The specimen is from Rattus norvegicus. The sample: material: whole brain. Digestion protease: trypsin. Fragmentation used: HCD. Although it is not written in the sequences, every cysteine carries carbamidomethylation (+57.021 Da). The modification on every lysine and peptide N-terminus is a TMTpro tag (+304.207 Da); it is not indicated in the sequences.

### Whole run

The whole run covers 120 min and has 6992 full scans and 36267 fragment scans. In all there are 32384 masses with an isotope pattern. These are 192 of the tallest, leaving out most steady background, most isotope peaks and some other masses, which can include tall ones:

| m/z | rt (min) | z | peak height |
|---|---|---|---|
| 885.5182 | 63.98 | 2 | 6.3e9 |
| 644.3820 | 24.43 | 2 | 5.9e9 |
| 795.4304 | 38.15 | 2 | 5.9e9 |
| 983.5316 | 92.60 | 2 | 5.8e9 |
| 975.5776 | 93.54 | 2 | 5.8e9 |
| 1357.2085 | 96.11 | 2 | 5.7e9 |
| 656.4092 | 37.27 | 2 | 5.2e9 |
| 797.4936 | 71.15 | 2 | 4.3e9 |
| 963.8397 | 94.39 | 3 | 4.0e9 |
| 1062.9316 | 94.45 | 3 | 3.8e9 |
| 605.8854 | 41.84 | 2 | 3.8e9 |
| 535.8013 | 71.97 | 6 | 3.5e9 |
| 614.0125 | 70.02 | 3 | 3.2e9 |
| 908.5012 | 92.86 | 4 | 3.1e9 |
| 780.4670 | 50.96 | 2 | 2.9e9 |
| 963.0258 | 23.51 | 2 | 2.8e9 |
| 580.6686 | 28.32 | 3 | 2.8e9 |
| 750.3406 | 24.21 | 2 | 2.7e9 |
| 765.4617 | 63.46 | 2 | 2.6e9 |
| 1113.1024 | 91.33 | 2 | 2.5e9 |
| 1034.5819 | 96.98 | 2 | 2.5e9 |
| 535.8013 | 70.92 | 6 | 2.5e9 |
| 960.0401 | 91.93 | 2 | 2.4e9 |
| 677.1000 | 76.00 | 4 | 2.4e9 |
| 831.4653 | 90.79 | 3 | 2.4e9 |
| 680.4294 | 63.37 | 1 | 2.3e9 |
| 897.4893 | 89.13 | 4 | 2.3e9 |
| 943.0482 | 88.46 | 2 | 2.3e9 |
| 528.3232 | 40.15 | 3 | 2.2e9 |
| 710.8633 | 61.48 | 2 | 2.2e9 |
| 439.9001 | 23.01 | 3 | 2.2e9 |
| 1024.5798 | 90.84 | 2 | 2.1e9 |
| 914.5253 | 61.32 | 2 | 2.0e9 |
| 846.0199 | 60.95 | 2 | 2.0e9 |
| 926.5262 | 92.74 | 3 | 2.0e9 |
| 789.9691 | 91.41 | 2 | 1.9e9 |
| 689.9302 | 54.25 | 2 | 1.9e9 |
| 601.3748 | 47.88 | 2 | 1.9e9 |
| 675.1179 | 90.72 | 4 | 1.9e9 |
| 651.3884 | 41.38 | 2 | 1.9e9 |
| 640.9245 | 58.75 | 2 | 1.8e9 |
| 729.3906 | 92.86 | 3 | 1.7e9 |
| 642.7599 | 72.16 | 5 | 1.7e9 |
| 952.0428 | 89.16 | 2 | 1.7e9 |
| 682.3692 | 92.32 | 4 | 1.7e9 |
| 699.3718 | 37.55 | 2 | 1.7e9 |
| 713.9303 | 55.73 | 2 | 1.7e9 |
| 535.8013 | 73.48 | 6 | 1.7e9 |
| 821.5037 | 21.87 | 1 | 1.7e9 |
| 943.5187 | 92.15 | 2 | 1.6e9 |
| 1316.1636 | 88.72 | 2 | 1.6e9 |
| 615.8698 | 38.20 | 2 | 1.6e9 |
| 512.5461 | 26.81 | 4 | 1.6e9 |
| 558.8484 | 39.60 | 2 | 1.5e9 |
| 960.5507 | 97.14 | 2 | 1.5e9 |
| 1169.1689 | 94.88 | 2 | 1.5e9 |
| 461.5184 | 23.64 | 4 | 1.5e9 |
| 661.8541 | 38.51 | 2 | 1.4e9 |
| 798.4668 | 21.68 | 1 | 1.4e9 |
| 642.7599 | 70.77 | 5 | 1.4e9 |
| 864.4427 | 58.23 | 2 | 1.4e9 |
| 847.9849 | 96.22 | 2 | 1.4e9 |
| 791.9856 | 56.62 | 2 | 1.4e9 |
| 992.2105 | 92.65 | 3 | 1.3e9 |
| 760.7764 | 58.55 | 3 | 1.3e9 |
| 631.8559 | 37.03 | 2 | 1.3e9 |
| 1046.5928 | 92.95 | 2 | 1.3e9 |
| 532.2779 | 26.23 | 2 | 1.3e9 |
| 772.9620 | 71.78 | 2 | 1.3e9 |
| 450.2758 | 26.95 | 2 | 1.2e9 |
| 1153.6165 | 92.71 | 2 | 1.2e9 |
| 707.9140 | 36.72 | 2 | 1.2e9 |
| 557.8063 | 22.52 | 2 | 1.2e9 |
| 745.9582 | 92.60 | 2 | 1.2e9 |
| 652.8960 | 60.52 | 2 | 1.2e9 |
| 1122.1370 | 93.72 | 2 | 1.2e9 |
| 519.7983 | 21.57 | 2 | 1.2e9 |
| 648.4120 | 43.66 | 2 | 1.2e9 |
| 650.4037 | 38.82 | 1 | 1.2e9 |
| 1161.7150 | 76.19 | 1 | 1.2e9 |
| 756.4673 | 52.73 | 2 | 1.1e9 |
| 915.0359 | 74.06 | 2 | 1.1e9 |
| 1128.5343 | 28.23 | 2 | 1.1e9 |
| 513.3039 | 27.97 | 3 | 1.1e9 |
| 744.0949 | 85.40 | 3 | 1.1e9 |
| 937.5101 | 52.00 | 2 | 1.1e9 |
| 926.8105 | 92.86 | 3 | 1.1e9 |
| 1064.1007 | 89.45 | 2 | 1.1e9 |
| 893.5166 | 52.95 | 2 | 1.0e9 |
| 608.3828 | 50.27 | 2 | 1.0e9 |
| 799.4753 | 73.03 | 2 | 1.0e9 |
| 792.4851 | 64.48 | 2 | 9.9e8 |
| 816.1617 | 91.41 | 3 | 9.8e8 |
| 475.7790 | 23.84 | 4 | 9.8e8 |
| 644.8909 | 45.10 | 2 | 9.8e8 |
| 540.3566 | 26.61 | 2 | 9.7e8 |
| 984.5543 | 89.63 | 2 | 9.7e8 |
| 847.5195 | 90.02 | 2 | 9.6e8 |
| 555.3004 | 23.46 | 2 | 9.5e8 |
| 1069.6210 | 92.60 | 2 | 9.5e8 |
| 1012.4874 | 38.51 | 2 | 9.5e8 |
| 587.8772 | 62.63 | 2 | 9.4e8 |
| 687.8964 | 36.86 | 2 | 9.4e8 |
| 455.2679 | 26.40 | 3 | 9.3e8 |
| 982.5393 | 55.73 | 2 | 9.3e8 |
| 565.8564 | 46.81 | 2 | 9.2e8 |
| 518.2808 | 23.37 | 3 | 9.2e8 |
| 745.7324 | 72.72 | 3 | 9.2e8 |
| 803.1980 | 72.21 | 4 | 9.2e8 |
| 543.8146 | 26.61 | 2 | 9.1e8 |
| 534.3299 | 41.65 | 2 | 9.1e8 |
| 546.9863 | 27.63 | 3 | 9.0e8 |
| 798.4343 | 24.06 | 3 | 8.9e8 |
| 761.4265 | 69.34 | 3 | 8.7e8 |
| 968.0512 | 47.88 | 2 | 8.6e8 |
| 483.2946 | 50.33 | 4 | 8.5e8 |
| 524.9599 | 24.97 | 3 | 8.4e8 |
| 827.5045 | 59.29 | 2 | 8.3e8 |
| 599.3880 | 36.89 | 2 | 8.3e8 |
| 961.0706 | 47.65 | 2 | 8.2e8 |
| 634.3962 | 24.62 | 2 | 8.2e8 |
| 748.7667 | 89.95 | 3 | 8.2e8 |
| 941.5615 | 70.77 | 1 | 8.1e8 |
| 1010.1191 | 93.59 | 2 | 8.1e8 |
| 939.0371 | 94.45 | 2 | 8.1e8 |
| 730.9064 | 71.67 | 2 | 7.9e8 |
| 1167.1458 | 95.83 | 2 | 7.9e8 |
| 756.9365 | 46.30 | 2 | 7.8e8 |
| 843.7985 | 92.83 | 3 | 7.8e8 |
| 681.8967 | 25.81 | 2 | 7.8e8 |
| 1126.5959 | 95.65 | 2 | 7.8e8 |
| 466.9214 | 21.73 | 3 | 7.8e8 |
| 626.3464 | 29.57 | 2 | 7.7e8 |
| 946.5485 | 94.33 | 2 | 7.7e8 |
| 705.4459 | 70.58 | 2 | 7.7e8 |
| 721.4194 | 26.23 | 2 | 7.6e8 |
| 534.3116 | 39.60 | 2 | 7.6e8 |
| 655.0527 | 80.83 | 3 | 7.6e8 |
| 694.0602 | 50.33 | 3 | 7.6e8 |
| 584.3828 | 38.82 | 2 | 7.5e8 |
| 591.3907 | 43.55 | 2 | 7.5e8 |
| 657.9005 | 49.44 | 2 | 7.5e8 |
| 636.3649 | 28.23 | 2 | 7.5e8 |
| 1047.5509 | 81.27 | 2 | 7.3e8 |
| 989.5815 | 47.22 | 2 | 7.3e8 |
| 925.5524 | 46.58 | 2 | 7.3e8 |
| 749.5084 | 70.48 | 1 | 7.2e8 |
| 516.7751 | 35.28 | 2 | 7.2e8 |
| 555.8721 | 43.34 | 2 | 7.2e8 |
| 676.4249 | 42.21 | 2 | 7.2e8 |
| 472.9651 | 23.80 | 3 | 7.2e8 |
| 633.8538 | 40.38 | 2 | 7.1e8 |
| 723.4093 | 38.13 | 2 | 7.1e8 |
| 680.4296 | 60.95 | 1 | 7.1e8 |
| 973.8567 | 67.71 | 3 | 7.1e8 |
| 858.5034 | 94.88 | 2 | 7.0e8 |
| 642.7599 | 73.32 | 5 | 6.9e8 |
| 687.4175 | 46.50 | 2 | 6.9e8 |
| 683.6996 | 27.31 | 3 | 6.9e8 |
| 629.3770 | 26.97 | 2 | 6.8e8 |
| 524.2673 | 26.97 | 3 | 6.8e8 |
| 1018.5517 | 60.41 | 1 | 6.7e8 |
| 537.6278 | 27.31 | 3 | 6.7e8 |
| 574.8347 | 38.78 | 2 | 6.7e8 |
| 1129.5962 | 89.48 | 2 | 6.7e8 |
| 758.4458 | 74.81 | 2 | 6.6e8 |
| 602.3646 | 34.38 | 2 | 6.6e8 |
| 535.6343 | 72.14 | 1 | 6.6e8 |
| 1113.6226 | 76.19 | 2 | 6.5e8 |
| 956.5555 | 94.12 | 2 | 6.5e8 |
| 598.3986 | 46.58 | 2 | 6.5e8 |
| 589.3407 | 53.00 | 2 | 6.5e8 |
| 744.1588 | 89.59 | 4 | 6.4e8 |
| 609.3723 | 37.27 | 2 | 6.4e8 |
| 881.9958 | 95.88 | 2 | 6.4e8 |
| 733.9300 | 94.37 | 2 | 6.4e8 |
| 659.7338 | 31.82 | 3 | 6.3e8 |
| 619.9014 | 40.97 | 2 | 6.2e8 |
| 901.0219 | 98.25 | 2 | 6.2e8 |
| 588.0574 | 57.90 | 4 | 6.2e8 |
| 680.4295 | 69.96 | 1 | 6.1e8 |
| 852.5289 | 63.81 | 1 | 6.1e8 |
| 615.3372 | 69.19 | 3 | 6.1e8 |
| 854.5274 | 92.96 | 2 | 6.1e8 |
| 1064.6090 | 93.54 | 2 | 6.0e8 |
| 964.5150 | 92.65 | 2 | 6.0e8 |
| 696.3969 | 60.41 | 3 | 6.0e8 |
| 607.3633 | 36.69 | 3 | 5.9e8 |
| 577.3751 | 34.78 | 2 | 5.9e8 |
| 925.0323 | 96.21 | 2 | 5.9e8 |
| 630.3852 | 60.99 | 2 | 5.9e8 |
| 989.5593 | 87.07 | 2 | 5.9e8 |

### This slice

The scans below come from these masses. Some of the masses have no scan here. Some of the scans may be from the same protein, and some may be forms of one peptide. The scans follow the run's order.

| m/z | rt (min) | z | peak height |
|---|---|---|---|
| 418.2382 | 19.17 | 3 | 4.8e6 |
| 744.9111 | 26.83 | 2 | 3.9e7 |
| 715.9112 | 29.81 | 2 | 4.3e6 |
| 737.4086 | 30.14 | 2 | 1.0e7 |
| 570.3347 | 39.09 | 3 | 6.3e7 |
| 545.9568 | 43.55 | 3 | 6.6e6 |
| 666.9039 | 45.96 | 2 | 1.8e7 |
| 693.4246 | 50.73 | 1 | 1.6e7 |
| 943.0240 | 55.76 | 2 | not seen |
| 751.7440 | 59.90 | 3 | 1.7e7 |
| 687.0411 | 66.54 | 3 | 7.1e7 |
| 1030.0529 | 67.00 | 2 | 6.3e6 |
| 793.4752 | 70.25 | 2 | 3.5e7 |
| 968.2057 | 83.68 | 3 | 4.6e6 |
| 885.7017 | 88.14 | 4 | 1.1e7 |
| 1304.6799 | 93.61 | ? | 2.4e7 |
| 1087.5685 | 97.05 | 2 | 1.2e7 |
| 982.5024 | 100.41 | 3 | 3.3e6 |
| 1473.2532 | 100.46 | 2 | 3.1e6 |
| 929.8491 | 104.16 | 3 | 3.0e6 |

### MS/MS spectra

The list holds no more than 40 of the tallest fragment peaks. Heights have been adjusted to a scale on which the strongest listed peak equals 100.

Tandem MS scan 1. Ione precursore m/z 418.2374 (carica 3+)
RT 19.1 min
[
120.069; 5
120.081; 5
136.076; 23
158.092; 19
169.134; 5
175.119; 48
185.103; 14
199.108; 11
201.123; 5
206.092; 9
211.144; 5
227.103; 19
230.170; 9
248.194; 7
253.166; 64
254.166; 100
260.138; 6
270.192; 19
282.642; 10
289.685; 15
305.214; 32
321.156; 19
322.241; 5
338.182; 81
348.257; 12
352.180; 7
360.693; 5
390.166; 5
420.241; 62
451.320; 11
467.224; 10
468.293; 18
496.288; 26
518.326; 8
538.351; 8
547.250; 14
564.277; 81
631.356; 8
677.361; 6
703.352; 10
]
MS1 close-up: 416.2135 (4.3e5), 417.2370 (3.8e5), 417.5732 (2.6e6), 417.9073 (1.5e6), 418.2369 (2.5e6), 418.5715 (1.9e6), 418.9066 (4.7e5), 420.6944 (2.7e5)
Peak assignments:
136.076	imm. Y
158.092	y1-NH3
175.119	y1
199.108	internal PE-CO
227.103	internal PE
270.192	internal IR
282.642	y4²⁺
305.214	cleaved tag
321.156	y2-NH3
338.182	y2
352.180	y5-NH3²⁺
360.693	y5²⁺
390.166	internal PEY
420.241	b1
467.224	y3
496.288	internal IRPE
547.250	y4-NH3
564.277	y4
703.352	y5-NH3
Assignment: DIRPEYR - very strong
From: Nuclear factor 1 A-type (Nfia, P09414)

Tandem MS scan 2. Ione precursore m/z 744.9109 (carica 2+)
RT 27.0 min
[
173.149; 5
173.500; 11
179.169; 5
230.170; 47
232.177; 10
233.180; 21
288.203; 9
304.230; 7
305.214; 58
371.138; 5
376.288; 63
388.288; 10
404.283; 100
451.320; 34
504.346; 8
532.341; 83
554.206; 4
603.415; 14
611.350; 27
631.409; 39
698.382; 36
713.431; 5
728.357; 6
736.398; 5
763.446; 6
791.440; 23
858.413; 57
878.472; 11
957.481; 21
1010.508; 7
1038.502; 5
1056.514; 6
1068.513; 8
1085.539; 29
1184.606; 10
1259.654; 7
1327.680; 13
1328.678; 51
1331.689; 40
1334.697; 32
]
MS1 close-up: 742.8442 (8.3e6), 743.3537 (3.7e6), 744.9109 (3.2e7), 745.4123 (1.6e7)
Peak assignments:
305.214	cleaved tag
376.288	a1
404.283	b1
451.320	y1
504.346	a2
532.341	b2
603.415	a3
611.350	y2
631.409	b3
698.382	y3
736.398	precursor-NH3²⁺
763.446	a4
791.440	b4
858.413	y4
878.472	b5
957.481	y5
1010.508	a6
1038.502	b6
1068.513	y6-NH3
1085.539	y6
Assignment: VQVCSCK - very strong
From: Cadherin-13 (Cdh13, F1M7X3)

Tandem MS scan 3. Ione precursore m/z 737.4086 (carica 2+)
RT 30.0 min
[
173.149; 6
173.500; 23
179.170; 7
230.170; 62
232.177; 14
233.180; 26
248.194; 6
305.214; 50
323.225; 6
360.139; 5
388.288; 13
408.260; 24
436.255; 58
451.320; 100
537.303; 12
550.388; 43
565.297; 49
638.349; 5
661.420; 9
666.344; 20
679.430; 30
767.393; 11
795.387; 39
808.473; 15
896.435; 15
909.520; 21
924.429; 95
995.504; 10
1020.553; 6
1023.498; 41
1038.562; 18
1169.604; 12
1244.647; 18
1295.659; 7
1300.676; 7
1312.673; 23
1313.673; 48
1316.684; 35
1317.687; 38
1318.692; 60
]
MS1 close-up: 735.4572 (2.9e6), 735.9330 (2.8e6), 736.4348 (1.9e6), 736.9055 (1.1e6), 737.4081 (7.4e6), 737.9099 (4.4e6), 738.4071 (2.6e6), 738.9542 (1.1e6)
Peak assignments:
305.214	cleaved tag
360.139	internal ETE
408.260	a1
436.255	b1
451.320	y1
537.303	a2
550.388	y2
565.297	b2
638.349	a3
661.420	y3-H2O
666.344	b3
679.430	y3
767.393	a4
795.387	b4
808.473	y4
896.435	a5
909.520	y5
924.429	b5
995.504	a6
1020.553	y6-H2O
1023.498	b6
1038.562	y6
Assignment: METEEVK - very strong
From: High mobility group nucleosome-binding domain-containing protein 5 (Hmgn5, B4F777)

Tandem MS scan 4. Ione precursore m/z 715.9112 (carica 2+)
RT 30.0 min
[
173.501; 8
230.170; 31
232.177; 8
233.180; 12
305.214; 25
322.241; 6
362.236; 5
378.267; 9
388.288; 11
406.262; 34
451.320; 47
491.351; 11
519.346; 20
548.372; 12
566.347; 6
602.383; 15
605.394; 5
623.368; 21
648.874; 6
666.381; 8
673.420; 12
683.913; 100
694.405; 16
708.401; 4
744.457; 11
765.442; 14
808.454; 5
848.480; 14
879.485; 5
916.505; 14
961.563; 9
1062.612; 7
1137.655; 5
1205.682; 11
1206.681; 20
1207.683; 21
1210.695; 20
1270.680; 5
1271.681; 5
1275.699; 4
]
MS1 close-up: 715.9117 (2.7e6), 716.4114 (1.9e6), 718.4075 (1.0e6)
Peak assignments:
305.214	cleaved tag
378.267	a1
406.262	b1
451.320	y1
491.351	a2
519.346	b2
566.347	y2
602.383	b3-CH4SO
623.368	y3
666.381	b3
673.420	b4-CH4SO
683.913	precursor-CH4SO²⁺
694.405	y4
744.457	b5-CH4SO
765.442	y5
808.454	b5
848.480	y6-CH4SO
916.505	b7-CH4SO
961.563	y7-CH4SO
Assignment: TLM[Oxidation]AAGDK - very strong
From: Parvalbumin alpha (Pvalb, P02625)

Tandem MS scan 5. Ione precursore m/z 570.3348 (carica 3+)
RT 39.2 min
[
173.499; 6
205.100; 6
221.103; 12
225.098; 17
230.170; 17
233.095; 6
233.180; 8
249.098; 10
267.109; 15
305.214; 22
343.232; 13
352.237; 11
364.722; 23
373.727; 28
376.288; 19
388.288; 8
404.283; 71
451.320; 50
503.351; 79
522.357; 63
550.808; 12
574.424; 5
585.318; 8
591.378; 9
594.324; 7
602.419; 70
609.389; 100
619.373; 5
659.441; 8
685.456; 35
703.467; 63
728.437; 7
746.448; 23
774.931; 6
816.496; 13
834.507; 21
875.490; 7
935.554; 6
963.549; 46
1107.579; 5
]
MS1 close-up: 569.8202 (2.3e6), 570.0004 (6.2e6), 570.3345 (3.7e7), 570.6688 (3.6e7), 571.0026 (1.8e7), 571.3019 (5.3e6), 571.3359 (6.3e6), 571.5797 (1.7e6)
Peak assignments:
205.100	internal TM-CO
225.098	internal HS
233.095	internal TM
249.098	internal EH-H2O
267.109	internal EH
305.214	cleaved tag
364.722	y4-H2O²⁺
373.727	y4²⁺
376.288	a1
404.283	b1
451.320	y1
503.351	b2
522.357	y2
550.808	b7²⁺
574.424	a3
585.318	b8-H2O²⁺
591.378	y3-H2O
594.324	b8²⁺
602.419	b3
609.389	y3
685.456	b4-H2O
703.467	b4
728.437	y4-H2O
746.448	y4
816.496	b5-H2O
834.507	b5
875.490	y5
935.554	a6
963.549	b6
1107.579	y7
Assignment: VVVTMEHSAK - very strong
From: Succinyl-CoA:3-ketoacid coenzyme A transferase 1, mitochondrial (Oxct1, B2GV06)

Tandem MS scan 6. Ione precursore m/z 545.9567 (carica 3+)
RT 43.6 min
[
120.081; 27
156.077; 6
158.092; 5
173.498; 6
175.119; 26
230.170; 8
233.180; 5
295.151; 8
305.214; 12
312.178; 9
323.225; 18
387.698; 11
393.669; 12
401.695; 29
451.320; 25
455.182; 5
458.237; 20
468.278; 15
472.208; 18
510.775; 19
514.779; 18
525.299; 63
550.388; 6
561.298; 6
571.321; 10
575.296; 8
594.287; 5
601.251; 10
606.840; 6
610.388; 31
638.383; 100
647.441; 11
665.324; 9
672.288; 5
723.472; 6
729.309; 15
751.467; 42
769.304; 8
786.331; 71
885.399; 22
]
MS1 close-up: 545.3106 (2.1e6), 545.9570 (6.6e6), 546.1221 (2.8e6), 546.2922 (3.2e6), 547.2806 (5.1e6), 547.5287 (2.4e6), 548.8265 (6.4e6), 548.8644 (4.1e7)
Peak assignments:
158.092	y1-NH3
175.119	y1
295.151	y2-NH3
305.214	cleaved tag
312.178	y2
393.669	y7²⁺
455.182	y3-NH3
468.278	b1
472.208	y3
525.299	b2
601.251	y4
610.388	a3
638.383	b3
672.288	y5
723.472	a4
729.309	y6
751.467	b4
769.304	y7-NH3
786.331	y7
885.399	y8
Assignment: YGLLVGGAECHR - very strong
From: Nicotinate-nucleotide pyrophosphorylase [carboxylating] (Qprt, Q5I0M2)

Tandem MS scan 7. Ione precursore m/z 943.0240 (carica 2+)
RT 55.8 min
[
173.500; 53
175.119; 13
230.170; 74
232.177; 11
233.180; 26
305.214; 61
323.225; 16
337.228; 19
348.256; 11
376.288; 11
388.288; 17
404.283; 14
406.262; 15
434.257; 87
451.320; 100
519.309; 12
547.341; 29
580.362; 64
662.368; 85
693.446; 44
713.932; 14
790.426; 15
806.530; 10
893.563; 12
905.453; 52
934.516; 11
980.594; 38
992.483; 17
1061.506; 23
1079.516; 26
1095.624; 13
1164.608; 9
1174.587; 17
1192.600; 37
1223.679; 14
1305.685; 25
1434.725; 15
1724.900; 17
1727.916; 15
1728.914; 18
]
Peak assignments:
305.214	cleaved tag
406.262	a1
434.257	b1
451.320	y1
547.341	b2
580.362	y2
662.368	b3
693.446	y3
790.426	b4
806.530	y4
893.563	y5
905.453	b5
934.516	precursor-NH3²⁺
980.594	y6
992.483	b6
1061.506	b7-H2O
1079.516	b7
1095.624	y7
1164.608	a8
1174.587	b8-H2O
1192.600	b8
1223.679	y8
1305.685	b9
1434.725	b10
Assignment: ELDQDSSLIEK - very strong
From: Sterile alpha motif domain containing 9 like (Samd9l, A0A8I6AKY8)

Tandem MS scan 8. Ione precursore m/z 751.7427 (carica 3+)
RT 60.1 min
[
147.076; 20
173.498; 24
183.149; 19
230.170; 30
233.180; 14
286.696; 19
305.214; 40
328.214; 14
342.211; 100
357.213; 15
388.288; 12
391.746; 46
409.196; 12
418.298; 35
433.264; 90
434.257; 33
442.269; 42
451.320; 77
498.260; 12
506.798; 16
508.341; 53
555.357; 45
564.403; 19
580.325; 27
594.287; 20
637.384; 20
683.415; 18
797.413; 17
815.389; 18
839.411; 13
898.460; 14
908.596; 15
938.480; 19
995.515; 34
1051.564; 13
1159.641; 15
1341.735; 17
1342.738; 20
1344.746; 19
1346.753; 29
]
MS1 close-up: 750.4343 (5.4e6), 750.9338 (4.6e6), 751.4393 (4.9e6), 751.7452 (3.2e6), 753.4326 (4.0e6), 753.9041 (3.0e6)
Peak assignments:
305.214	cleaved tag
342.211	b3²⁺
391.746	b4²⁺
418.298	b1
433.264	b5-H2O²⁺
442.269	b5²⁺
451.320	y1
498.260	y6²⁺
506.798	b6-H2O²⁺
508.341	y2
555.357	b2
580.325	b7²⁺
637.384	y3
683.415	b3
797.413	y4
898.460	y5
995.515	y6
1159.641	b7
Assignment: LHQVTFEVPTCEGK - very strong
From: Synaptoporin (Synpr, P22831)

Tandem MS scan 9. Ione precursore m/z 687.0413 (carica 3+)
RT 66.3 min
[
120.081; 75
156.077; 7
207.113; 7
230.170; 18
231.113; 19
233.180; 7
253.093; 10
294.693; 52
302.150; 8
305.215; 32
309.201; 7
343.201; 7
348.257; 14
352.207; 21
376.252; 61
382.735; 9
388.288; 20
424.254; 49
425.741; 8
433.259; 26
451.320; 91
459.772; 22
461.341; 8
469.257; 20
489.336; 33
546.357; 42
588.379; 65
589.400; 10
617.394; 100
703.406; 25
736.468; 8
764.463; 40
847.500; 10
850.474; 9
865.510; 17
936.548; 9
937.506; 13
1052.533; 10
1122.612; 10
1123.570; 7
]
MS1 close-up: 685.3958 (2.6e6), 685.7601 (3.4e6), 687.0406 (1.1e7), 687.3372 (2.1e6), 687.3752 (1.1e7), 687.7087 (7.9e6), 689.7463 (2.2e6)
Peak assignments:
120.081	imm. F
253.093	internal DH
294.693	y2²⁺
305.215	cleaved tag
343.201	y3-H2O²⁺
348.257	a1
352.207	y3²⁺
376.252	b1
425.741	y4²⁺
451.320	y1
461.341	a2
469.257	y5²⁺
489.336	b2
546.357	b3
588.379	y2
589.400	a4
617.394	b4
703.406	y3
736.468	a5
764.463	b5
847.500	b6-H2O
850.474	y4
865.510	b6
936.548	b7
937.506	y5
1052.533	y6
1122.612	b9
1123.570	y7
Assignment: AIGAFTAADSFDHK - very strong
From: Parvalbumin alpha (Pvalb, P02625)

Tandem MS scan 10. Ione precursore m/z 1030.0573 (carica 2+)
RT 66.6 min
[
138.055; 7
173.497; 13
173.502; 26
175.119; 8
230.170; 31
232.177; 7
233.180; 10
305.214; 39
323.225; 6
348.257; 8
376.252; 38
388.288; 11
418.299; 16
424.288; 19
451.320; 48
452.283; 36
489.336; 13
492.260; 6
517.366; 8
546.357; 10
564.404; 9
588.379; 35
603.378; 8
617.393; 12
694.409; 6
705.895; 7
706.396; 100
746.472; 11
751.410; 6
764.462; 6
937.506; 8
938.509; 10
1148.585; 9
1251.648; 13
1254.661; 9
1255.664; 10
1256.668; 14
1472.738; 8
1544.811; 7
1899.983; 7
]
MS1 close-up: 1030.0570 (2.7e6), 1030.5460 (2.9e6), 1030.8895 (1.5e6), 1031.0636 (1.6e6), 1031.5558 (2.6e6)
The same neutral mass as scan 9, at another charge and at about the same time. Recurring here: that scan's b1, b2, b3, b4, b5, y1, y2 and y5.
Peak assignments:
305.214	cleaved tag
348.257	a1
376.252	b1
451.320	y1
489.336	b2
546.357	b3
588.379	y2
617.393	b4
764.462	b5
937.506	y5
938.509	y5 isotope
Assignment: AIGAFTAADSFDHK - very strong
From: Parvalbumin alpha (Pvalb, P02625)

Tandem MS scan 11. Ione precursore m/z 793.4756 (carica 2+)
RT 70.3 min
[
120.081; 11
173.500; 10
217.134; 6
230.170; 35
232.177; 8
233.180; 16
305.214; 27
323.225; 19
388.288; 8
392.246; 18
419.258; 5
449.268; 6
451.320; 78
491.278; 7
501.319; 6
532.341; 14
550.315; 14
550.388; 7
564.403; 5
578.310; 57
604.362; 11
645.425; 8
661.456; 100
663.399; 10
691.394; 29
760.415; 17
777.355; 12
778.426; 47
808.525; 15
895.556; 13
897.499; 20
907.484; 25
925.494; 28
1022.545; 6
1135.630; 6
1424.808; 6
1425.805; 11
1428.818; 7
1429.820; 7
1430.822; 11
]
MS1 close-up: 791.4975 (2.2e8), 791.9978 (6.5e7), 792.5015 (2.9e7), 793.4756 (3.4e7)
Peak assignments:
120.081	imm. F
305.214	cleaved tag
392.246	b1
449.268	b2
451.320	y1
550.315	a3
564.403	y2
578.310	b3
661.456	y3
663.399	a4
691.394	b4
760.415	b5-H2O
778.426	b5
808.525	y4
895.556	y5
897.499	a6
907.484	b6-H2O
925.494	b6
1022.545	b7
1135.630	b8
Assignment: SGEISFPIK - very strong
From: Myocardin related transcription factor B (Mrtfb, A0A8I6GJE3)

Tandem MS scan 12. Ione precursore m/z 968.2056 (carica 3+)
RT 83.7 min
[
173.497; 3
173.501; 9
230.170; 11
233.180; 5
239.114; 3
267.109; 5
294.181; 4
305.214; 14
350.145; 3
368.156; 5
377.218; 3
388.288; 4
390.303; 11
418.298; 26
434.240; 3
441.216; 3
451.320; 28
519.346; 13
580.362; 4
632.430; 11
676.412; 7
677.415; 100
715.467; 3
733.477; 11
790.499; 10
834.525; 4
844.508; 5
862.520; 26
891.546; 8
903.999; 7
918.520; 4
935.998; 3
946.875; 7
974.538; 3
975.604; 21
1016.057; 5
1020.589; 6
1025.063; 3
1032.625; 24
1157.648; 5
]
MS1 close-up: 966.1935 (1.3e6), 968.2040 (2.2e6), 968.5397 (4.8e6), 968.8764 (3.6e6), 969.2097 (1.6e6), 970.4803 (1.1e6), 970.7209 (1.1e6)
Peak assignments:
239.114	internal TH
267.109	internal HE
294.181	internal PPV
305.214	cleaved tag
350.145	internal THE-H2O
368.156	internal THE
390.303	a1
418.298	b1
441.216	internal PPVM[Oxidation]
451.320	y1
519.346	b2
580.362	y2
632.430	b3
677.415	y3
715.467	b4-H2O
733.477	b4
790.499	y4
834.525	a5
844.508	b5-H2O
862.520	b5
891.546	y5
903.999	y14-CH4SO²⁺
935.998	y14²⁺
946.875	precursor-CH4SO³⁺
975.604	b6
1020.589	y6
1032.625	b7
1157.648	y7
Assignment: ITLTEIGPPVM[Oxidation]TATHETIPEK - very strong
From: Reticulon-1 (Rtn1, Q64548)

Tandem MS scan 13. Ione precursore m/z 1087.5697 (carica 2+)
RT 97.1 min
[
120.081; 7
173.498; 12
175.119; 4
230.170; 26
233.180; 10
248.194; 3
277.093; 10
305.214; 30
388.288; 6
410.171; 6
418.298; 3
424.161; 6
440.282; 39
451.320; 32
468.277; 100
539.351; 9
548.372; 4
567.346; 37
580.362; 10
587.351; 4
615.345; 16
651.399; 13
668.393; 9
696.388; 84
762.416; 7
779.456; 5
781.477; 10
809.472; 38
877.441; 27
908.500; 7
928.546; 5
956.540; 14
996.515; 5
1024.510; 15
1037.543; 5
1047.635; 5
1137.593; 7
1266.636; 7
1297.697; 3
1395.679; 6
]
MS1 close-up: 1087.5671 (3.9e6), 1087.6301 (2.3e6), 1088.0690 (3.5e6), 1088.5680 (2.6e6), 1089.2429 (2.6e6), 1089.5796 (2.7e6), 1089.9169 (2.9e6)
Peak assignments:
120.081	imm. F
305.214	cleaved tag
410.171	internal FFD
440.282	a1
451.320	y1
468.277	b1
580.362	y2
587.351	a2
615.345	b2
651.399	y3
762.416	b3
779.456	y4
877.441	b4
908.500	y5
996.515	a5
1024.510	b5
1037.543	y6
1137.593	b6
1266.636	b7
1297.697	y8
1395.679	b8
Assignment: YFFDFLEEQAEK - very strong
From: Plexin-D1 (Plxnd1, D4AA77)

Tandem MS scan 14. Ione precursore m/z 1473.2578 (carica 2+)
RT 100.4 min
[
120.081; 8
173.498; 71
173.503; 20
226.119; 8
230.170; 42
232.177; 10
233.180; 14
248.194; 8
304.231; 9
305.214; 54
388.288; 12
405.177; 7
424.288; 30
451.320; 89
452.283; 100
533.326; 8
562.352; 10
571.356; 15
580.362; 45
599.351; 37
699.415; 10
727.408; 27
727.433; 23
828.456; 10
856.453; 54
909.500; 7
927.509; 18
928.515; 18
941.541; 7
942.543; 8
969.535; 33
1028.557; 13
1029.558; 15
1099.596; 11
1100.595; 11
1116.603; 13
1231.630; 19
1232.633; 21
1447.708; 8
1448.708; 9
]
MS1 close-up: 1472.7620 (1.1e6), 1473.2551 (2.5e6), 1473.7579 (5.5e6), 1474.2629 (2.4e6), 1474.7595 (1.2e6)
Peak assignments:
120.081	imm. F
305.214	cleaved tag
405.177	internal FQE
424.288	a1
451.320	y1
452.283	b1
562.352	y2-H2O
571.356	a2
580.362	y2
599.351	b2
699.415	a3
727.408	b3
727.433	y3
828.456	a4
856.453	b4
909.500	y5-H2O
927.509	y5
928.515	y5 isotope
941.541	a5
942.543	a5 isotope
969.535	b5
1028.557	y6
1029.558	y6 isotope
1099.596	y7
1100.595	y7 isotope
1116.603	b6
1231.630	b7
1232.633	b7 isotope
1447.708	b9
1448.708	b9 isotope
Assignment: FFQELFDSELASQATAEFEK - very strong
From: Peroxisomal biogenesis factor 19 (Pex19, Q9QYU1)

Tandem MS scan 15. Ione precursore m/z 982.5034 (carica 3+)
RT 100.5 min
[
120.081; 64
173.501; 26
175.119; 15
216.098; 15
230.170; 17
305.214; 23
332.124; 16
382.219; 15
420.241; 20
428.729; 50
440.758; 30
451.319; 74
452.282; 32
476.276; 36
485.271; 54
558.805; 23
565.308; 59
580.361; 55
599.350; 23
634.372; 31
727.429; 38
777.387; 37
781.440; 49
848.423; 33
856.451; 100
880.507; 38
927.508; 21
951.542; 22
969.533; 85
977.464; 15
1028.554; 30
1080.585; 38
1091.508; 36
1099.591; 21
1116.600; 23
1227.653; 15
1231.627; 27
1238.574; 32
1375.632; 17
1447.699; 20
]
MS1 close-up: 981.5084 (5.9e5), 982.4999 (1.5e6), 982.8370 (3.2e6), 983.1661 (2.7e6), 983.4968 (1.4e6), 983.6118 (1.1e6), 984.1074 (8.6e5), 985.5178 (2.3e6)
Same neutral mass as scan 14, in a different charge state and at about the same time. Recurring here: scan 14's b7, b9, y1, y2, y3, y5, y6 and y7.
Peak assignments:
120.081	imm. F
216.098	internal SQ
305.214	cleaved tag
451.319	y1
452.282	b1
580.361	y2
599.350	b2
727.429	y3
856.451	b4
927.508	y5
969.533	b5
1028.554	y6
1099.591	y7
1116.600	b6
1227.653	y8
1231.627	b7
1447.699	b9
Assignment: FFQELFDSELASQATAEFEK - very strong
From: Peroxisomal biogenesis factor 19 (Pex19, Q9QYU1)

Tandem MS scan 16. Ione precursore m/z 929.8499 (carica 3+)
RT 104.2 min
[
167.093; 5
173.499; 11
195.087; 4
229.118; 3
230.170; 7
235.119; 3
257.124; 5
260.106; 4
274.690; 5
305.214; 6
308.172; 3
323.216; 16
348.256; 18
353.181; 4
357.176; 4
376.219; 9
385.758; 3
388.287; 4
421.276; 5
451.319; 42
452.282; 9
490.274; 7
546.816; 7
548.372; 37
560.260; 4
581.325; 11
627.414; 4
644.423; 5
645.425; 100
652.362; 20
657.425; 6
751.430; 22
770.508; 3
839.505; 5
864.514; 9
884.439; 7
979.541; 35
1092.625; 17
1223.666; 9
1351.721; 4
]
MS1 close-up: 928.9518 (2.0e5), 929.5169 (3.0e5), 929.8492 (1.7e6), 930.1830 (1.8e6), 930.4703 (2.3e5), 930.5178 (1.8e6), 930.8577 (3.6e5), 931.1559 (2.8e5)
Peak assignments:
167.093	internal GH-CO
195.087	internal GH
229.118	internal LD
235.119	internal HP
257.124	internal QQ
260.106	internal MQ
274.690	y2²⁺
305.214	cleaved tag
308.172	internal LGH
323.216	y3²⁺
357.176	internal LQD
451.319	y1
452.282	b1
548.372	y2
581.325	b2
627.414	y3-H2O
645.425	y3
652.362	b3
751.430	b4
839.505	y5
864.514	b5
979.541	b6
1092.625	b7
1223.666	b8
1351.721	b9
Assignment: FEAVLDLMQQLQDLGHPPK - very strong
From: Peroxisomal biogenesis factor 19 (Pex19, Q9QYU1)

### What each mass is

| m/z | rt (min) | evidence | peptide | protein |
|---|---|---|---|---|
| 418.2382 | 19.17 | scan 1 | DIRPEYR | Nfia |
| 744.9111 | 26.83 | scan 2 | VQVCSCK | Cdh13 |
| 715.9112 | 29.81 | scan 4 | TLM[Oxidation]AAGDK | Pvalb |
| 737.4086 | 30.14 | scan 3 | METEEVK | Hmgn5 |
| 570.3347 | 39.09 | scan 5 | VVVTMEHSAK | Oxct1 |
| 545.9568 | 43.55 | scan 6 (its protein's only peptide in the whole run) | YGLLVGGAECHR | Qprt (rests on one peptide) |
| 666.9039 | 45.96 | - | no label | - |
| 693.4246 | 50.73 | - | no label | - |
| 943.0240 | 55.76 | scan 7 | ELDQDSSLIEK | Samd9l |
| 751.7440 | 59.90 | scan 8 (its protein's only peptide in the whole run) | LHQVTFEVPTCEGK | Synpr (rests on one peptide) |
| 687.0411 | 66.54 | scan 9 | AIGAFTAADSFDHK | Pvalb |
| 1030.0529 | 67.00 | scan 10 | AIGAFTAADSFDHK | Pvalb |
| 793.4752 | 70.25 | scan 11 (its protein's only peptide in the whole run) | SGEISFPIK | Mrtfb (rests on one peptide) |
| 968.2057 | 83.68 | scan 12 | ITLTEIGPPVM[Oxidation]TATHETIPEK | Rtn1 |
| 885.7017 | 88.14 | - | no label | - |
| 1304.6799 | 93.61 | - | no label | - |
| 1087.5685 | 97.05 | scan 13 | YFFDFLEEQAEK | Plxnd1 |
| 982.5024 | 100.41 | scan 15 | FFQELFDSELASQATAEFEK | Pex19 |
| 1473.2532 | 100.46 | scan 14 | FFQELFDSELASQATAEFEK | Pex19 |
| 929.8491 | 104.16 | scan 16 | FEAVLDLMQQLQDLGHPPK | Pex19 |

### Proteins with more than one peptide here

- Scans 4, 9 and 10: 2 peptides of Parvalbumin alpha (Pvalb, P02625). These scans cover residues 15-28 and 85-92 of its 110 residues.
- Scans 14, 15 and 16: 2 peptides of Peroxisomal biogenesis factor 19 (Pex19, Q9QYU1). These scans cover residues 70-89 and 248-266 of its 299 residues.